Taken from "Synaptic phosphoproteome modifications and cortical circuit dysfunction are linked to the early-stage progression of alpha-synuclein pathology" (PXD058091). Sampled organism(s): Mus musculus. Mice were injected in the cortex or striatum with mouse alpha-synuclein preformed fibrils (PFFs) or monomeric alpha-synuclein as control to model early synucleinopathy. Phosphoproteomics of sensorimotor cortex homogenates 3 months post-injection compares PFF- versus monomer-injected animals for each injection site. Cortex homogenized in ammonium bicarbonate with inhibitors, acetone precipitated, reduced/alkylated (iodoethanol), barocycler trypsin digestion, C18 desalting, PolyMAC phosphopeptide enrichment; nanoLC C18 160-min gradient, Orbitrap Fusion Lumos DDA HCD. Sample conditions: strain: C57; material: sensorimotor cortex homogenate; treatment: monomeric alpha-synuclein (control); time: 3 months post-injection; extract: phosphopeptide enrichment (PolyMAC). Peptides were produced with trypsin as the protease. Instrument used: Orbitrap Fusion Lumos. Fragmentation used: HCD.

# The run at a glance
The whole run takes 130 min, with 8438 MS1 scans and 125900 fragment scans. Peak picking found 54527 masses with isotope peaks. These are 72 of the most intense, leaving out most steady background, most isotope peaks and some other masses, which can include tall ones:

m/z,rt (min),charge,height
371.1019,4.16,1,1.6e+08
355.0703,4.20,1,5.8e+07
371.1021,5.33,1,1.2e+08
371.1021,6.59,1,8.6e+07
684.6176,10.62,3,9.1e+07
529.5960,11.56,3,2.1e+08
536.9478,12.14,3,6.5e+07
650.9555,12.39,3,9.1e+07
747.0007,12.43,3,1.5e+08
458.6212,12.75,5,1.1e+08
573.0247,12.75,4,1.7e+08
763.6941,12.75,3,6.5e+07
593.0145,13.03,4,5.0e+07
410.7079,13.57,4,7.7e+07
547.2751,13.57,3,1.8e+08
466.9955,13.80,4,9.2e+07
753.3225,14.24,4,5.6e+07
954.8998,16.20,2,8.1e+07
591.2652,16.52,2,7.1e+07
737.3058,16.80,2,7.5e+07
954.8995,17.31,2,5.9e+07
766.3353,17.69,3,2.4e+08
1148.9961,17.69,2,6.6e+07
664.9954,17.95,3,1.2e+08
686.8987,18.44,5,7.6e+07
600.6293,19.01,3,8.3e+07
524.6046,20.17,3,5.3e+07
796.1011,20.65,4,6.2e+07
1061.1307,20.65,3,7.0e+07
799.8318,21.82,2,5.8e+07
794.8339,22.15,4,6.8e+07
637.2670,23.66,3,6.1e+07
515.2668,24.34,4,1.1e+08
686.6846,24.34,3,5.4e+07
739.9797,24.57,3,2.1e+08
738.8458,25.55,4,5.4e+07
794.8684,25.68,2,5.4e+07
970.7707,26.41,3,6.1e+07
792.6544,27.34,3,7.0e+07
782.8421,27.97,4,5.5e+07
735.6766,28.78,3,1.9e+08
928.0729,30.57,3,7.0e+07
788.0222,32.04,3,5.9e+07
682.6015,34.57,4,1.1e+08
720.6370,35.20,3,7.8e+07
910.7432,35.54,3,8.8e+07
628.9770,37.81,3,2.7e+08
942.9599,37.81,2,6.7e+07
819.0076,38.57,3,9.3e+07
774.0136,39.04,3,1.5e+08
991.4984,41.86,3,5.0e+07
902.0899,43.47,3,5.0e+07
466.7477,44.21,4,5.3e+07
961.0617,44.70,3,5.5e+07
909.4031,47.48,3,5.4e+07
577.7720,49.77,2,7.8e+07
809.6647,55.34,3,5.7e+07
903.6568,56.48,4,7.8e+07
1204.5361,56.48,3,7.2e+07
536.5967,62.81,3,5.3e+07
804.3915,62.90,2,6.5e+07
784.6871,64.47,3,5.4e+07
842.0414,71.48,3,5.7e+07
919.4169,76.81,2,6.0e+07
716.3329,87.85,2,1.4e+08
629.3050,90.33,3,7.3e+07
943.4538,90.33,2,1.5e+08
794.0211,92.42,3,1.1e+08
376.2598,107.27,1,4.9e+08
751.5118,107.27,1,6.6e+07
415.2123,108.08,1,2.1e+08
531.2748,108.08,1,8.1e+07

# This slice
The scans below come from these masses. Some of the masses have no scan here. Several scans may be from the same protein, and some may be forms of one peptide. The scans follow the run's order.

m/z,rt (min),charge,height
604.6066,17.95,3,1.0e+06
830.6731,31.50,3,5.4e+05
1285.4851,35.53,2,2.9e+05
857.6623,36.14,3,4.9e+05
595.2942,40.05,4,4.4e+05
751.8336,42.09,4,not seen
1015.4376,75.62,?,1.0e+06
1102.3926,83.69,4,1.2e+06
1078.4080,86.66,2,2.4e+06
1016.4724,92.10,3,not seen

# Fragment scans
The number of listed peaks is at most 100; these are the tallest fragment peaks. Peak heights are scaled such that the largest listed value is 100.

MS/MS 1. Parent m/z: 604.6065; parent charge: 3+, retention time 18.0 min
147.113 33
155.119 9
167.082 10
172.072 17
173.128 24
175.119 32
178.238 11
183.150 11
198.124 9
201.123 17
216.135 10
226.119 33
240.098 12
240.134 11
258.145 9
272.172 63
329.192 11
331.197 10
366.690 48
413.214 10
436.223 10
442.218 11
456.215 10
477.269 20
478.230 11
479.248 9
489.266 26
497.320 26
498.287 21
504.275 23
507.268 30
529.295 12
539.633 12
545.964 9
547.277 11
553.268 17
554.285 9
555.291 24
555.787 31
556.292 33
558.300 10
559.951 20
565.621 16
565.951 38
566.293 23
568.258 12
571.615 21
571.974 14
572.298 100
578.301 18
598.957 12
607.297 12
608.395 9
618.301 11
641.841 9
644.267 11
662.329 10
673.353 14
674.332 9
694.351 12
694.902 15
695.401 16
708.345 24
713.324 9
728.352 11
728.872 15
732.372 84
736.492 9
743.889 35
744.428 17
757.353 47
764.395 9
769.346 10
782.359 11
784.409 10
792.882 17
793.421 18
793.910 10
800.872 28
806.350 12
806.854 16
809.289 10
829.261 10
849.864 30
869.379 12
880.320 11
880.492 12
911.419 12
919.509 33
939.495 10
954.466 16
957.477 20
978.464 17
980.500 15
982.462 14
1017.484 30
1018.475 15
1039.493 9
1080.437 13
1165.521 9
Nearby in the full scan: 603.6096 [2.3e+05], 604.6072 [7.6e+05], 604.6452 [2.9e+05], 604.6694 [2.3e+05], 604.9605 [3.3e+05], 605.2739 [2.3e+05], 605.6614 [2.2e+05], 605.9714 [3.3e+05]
Putative peptide: LSSERDS[Phospho]PGAPQAGTMK (confidence 85%); alternatively LSS[Phospho]ERDSPGAPQAGTMK (confidence 15%)
Same sequence; the site is what is uncertain.
From: Glutamate-rich protein 5 (Erich5, Q8K0S2)
Peak identities for the leading candidate: y1+ = 147.113; a2+ = 173.128; b2+ = 201.123; internal PGA = 226.119; y7++ = 366.690; y4+ = 436.223; b9-H3PO4++ = 456.215; y10++ = 479.248; y5+ = 507.268; b5-H2O+ = 555.291; y6-NH3+ = 618.301; b12-H2O++ = 644.267; y7+ = 732.372; b7-H3PO4+ = 757.353; y16-H3PO4++ = 800.872; y15++ = 806.350; y15++ iso1 = 806.854; y16++ = 849.864; b9-H3PO4+ = 911.419; y10+ = 957.477; b10-H3PO4+ = 982.462; b10+ = 1080.437

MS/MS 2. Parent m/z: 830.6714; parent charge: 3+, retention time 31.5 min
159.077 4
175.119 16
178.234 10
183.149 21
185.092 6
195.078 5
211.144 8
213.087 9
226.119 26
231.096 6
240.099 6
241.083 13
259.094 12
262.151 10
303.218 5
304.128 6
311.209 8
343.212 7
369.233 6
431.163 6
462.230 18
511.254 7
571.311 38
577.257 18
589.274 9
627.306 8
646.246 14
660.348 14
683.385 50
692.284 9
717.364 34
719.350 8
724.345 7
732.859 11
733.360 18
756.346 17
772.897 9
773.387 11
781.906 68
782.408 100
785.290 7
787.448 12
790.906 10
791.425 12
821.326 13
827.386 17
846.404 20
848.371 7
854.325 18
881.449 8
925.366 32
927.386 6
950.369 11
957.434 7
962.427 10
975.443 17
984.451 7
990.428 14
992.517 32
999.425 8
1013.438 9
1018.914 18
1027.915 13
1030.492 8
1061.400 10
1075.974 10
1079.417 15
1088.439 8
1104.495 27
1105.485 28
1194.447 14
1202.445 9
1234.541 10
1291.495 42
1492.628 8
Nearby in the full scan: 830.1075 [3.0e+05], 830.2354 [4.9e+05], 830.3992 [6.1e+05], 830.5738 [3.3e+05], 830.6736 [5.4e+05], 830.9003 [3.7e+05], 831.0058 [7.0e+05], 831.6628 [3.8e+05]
Putative peptide: AGPLGGSSY[Phospho]EEEEEEEGGGGGERK (confidence 40%); alternatively AGPLGGS[Phospho]SYEEEEEEEGGGGGERK (confidence 30%); alternatively AGPLGGSS[Phospho]YEEEEEEEGGGGGERK (confidence 20%)
Same sequence; the site is what is uncertain.
From: Nectin-1 (Nectin1, Q9JKF6)
Peak identities for the leading candidate: b3+ = 226.119; y2+ = 303.218; b8+ = 627.306; y7+ = 660.348; y8+ = 717.364; y9+ = 846.404; y10-H2O+ = 957.434; y10+ = 975.443; y11+ = 1104.495

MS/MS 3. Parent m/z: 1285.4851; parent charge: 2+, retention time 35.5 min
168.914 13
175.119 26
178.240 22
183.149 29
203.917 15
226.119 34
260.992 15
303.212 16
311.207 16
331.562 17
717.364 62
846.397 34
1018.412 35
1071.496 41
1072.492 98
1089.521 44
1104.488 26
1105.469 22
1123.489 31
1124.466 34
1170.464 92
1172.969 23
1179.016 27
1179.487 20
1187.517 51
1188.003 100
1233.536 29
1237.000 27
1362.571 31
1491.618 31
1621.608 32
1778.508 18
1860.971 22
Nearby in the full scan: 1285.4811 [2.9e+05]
Putative peptide: AGPLGGS[Phospho]S[Phospho]YEEEEEEEGGGGGERK (confidence 65%); alternatively AGPLGGSS[Phospho]Y[Phospho]EEEEEEEGGGGGERK (confidence 15%); alternatively AGPLGGS[Phospho]SY[Phospho]EEEEEEEGGGGGERK (confidence 10%)
Same sequence; the site is what is uncertain.
From: Nectin-1 (Nectin1, Q9JKF6)
Peak identities for the leading candidate: b3+ = 226.119; y2+ = 303.212; y8+ = 717.364; y9+ = 846.397; y11+ = 1104.488; y12+ = 1233.536; y13+ = 1362.571; y14+ = 1491.618

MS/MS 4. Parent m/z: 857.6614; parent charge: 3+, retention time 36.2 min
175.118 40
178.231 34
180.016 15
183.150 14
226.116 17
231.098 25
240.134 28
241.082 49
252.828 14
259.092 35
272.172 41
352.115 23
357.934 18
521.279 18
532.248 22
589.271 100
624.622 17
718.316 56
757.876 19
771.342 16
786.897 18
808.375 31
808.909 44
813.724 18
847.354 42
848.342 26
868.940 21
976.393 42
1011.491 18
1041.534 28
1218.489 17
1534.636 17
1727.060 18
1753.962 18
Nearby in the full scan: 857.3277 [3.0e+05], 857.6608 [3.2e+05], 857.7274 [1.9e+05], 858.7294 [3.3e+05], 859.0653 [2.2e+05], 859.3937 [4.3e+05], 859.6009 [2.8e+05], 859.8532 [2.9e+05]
Putative peptide: KAGPLGGS[Phospho]S[Phospho]YEEEEEEEGGGGGER with an M+1 precursor (confidence 35%); alternatively KAGPLGGS[Phospho]SY[Phospho]EEEEEEEGGGGGER with an M+1 precursor (confidence 25%); alternatively KAGPLGGSS[Phospho]Y[Phospho]EEEEEEEGGGGGER with an M+1 precursor (confidence 25%)
Same sequence; the site is what is uncertain.
From: Nectin-1 (Nectin1, Q9JKF6)
Peak identities for the leading candidate: y1+ = 175.118; b3-NH3+ = 240.134; y6+ = 532.248; y7+ = 589.271; y8+ = 718.316; y9+ = 847.354; y10+ = 976.393

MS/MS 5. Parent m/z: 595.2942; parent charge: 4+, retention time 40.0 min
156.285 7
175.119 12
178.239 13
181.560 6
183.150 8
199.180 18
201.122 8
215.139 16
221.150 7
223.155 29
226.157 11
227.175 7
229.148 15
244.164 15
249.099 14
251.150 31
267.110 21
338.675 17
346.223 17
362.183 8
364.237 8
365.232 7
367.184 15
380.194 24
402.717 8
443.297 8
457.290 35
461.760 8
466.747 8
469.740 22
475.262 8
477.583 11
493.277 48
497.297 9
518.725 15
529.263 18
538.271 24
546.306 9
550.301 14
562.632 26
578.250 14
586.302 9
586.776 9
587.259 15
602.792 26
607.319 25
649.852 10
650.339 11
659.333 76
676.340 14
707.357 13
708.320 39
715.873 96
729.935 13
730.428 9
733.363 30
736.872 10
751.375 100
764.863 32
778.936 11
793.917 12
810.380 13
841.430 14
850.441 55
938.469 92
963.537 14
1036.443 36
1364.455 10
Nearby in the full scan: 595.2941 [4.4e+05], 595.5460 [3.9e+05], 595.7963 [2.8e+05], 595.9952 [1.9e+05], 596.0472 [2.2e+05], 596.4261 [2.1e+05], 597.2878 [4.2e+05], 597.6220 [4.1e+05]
Putative peptide: HILEGGSGVIIEHPGEES[Phospho]PGRK (confidence 99%)
From: Protein FAM171B (Fam171b, Q14CH0)
Peak identities: internal IL-CO = 199.180; a2+ = 223.155; internal IL = 227.175; y4++ = 229.148; internal EH-H2O = 249.099; b2+ = 251.150; internal EH = 267.110; b7-H2O++ = 338.675; b3-H2O+ = 346.223; internal IEH-H2O = 362.183; b3+ = 364.237; b8-H2O++ = 367.184; internal IEH = 380.194; y4+ = 457.290; y9-H3PO4++ = 469.740; b4-H2O+ = 475.262; b4+ = 493.277; y9++ = 518.725; y10-H3PO4++ = 538.271; b5+ = 550.301; y10-H2O++ = 578.250; y10++ = 587.259; y11-H3PO4++ = 602.792; b6+ = 607.319; y12-H3PO4++ = 659.333; b7-H2O+ = 676.340; y12++ = 708.320; y13-H3PO4++ = 715.873; b8-H2O+ = 733.363; b8+ = 751.375; y13++ = 764.863; y15-H3PO4++ = 793.917; y8-H3PO4+ = 841.430; b9+ = 850.441; y9-H3PO4+ = 938.469; b10+ = 963.537; y9+ = 1036.443

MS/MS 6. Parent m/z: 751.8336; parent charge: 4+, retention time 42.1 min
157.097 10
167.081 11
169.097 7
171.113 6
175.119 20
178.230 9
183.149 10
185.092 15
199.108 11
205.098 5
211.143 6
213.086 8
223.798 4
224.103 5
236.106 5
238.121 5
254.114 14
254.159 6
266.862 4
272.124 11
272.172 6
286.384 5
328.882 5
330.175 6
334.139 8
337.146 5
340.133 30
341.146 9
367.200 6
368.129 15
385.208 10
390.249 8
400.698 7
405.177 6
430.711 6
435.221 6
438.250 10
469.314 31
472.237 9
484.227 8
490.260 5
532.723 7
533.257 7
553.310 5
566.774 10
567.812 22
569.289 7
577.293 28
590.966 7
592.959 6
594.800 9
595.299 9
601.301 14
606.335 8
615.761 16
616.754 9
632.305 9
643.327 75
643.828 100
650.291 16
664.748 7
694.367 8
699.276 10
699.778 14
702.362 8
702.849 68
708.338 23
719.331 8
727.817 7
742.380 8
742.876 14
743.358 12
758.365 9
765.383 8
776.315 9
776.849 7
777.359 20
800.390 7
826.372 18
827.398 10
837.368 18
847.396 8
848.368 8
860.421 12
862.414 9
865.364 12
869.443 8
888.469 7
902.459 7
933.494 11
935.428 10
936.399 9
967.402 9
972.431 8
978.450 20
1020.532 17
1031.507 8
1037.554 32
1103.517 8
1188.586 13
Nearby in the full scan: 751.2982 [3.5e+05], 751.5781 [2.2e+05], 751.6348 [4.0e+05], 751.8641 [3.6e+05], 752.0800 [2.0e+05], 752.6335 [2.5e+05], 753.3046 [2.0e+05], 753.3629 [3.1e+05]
Putative peptide: TPEGRAS[Phospho]PALGSGHHDGSGDSLEMSSLDR with an M+1 precursor (confidence 45%); alternatively T[Phospho]PEGRASPALGSGHHDGSGDSLEMSSLDR with an M+1 precursor (confidence 10%); alternatively TPEGRASPALGSGHHDGSGDS[Phospho]LEMSSLDR with an M+1 precursor (confidence 10%); alternatively TPEGRASPALGSGHHDGS[Phospho]GDSLEMSSLDR with an M+1 precursor (confidence 10%)
Same sequence; the site is what is uncertain.
From: Mitochondrial import receptor subunit TOM70 (Tomm70, Q9CZW5)
Peak identities for the leading candidate: a2+ = 171.113; y1+ = 175.119; b2+ = 199.108; y4+ = 490.260; y5+ = 577.293; y6+ = 708.338; y7+ = 837.368

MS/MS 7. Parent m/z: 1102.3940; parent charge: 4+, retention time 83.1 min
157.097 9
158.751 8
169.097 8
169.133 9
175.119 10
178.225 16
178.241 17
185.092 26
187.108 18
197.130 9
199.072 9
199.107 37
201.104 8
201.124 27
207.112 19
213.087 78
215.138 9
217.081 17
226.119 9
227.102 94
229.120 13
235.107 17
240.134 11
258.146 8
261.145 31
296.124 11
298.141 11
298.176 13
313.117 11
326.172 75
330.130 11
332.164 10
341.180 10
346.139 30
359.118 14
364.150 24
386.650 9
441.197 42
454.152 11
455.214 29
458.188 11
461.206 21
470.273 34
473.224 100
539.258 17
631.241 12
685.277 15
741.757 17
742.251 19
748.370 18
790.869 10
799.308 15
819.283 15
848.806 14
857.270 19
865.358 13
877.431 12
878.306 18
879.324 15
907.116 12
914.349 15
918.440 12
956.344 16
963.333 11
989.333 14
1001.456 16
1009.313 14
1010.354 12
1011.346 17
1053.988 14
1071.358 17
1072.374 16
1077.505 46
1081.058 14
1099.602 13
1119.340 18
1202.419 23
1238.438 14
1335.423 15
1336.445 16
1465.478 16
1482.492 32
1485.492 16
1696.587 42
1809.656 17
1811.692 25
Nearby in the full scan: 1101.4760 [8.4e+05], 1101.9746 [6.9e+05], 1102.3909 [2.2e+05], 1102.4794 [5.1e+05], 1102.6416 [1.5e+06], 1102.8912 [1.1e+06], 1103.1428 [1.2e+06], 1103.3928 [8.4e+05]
Putative peptide: FSEMMDHMGGDEDVDLPEVDGADDDS[Phospho]QDS[Phospho]DDEKM[Oxidation]PDLE (confidence 60%)
From: Prostaglandin E synthase 3 (Ptges3, Q9R0Q7), if the peptide is right
Peak identities: a2+ = 207.112; b2+ = 235.107; y2+ = 261.145; internal DLP = 326.172; internal DVD = 330.130; b3-H2O+ = 346.139; internal GGDE = 359.118; b3+ = 364.150; internal PEVD = 441.197; y4-H2O+ = 455.214; y4+ = 473.224; b13++ = 741.757; b15++ = 848.806; b7+ = 878.306; b11+ = 1238.438; b13+ = 1482.492; b15+ = 1696.587; b16+ = 1809.656

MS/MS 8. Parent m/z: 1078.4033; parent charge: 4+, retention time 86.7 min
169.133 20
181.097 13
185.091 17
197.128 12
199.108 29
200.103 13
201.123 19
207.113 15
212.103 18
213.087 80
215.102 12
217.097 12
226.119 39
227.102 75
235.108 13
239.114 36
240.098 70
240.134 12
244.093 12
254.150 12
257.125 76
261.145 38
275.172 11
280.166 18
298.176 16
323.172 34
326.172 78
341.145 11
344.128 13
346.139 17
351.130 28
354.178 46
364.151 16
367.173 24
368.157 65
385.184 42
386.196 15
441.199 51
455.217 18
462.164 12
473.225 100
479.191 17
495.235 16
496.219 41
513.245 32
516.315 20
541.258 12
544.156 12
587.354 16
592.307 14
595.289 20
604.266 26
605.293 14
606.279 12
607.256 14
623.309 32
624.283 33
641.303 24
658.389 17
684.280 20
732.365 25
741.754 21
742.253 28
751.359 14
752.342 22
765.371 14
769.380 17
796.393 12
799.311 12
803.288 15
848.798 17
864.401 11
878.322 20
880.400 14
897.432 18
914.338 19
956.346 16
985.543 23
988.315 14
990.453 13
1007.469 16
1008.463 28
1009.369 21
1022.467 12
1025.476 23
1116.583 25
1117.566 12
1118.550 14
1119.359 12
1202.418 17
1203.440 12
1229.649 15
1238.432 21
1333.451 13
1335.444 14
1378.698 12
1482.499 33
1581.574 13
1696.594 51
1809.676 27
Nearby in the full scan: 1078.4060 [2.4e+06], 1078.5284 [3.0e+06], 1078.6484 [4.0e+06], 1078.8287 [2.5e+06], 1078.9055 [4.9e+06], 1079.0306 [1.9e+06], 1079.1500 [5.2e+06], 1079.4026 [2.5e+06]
Putative peptide: FSEMMDHMGGDEDVDLPEVDGADDDSQDS[Phospho]DDEKMPDLE (confidence 60%); alternatively FSEMMDHMGGDEDVDLPEVDGADDDS[Phospho]QDSDDEKMPDLE (confidence 30%)
Same sequence; the site is what is uncertain.
From: Prostaglandin E synthase 3 (Ptges3, Q9R0Q7)
Peak identities for the leading candidate: a2+ = 207.113; b2-H2O+ = 217.097; b2+ = 235.108; internal DGA = 244.093; y2+ = 261.145; internal DLP = 326.172; internal MPD = 344.128; b3-H2O+ = 346.139; b3+ = 364.151; internal PEVD = 441.199; y4-H2O+ = 455.217; y4+ = 473.225; y5+ = 604.266; y6+ = 732.365; b13++ = 741.754; b13++ iso1 = 742.253; b15++ = 848.798; b7+ = 878.322; b8+ = 1009.369; b11+ = 1238.432; b13+ = 1482.499; b14+ = 1581.574; b15+ = 1696.594; b16+ = 1809.676

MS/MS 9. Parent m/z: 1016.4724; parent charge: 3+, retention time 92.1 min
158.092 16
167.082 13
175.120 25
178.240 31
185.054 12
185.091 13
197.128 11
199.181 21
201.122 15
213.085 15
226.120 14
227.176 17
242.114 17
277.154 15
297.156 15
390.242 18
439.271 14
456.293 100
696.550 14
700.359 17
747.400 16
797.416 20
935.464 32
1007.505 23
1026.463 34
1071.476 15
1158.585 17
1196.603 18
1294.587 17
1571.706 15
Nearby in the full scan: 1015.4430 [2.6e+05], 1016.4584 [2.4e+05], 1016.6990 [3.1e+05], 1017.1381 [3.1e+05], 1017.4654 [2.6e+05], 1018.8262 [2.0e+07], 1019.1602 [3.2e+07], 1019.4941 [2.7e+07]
Putative peptide: ILYLEDLDLSSSESGTTVC[Carbamidomethyl]S[Phospho]PEDPALR (confidence 85%)
From: Protein FAM171B (Fam171b, Q14CH0)
Peak identities: y1-NH3+ = 158.092; y1+ = 175.120; a2+ = 199.181; internal LS = 201.122; b2+ = 227.176; y5-H2O++ = 277.154; b3+ = 390.242; y4-NH3+ = 439.271; y4+ = 456.293; y6+ = 700.359; b6+ = 747.400; y7+ = 797.416; y9-H3PO4+ = 1026.463

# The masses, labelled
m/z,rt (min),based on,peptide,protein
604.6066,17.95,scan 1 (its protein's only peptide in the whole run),LSSERDS[Phospho]PGAPQAGTMK (site uncertain),Erich5 (rests on one peptide)
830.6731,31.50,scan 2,AGPLGGSSY[Phospho]EEEEEEEGGGGGERK (site uncertain),Nectin1
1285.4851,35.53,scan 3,AGPLGGS[Phospho]S[Phospho]YEEEEEEEGGGGGERK (site uncertain),Nectin1
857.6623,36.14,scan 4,KAGPLGGS[Phospho]S[Phospho]YEEEEEEEGGGGGER with an M+1 precursor (site uncertain),Nectin1
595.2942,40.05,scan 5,HILEGGSGVIIEHPGEES[Phospho]PGRK,Fam171b
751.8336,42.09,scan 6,TPEGRAS[Phospho]PALGSGHHDGSGDSLEMSSLDR with an M+1 precursor (site uncertain),Tomm70
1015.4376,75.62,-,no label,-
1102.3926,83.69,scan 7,FSEMMDHMGGDEDVDLPEVDGADDDS[Phospho]QDS[Phospho]DDEKM[Oxidation]PDLE (uncertain),"Ptges3, if the peptide is right"
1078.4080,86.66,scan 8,FSEMMDHMGGDEDVDLPEVDGADDDSQDS[Phospho]DDEKMPDLE (site uncertain),Ptges3
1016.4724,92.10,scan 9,ILYLEDLDLSSSESGTTVC[Carbamidomethyl]S[Phospho]PEDPALR,Fam171b

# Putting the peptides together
- Scans 2, 3 and 4: 2 peptides of Nectin-1 (Nectin1, Q9JKF6). These scans cover residues 426-450 of its 515 residues.
- Scans 5 and 9: 2 peptides of Protein FAM171B (Fam171b, Q14CH0). These scans cover residues 733-781 of its 825 residues.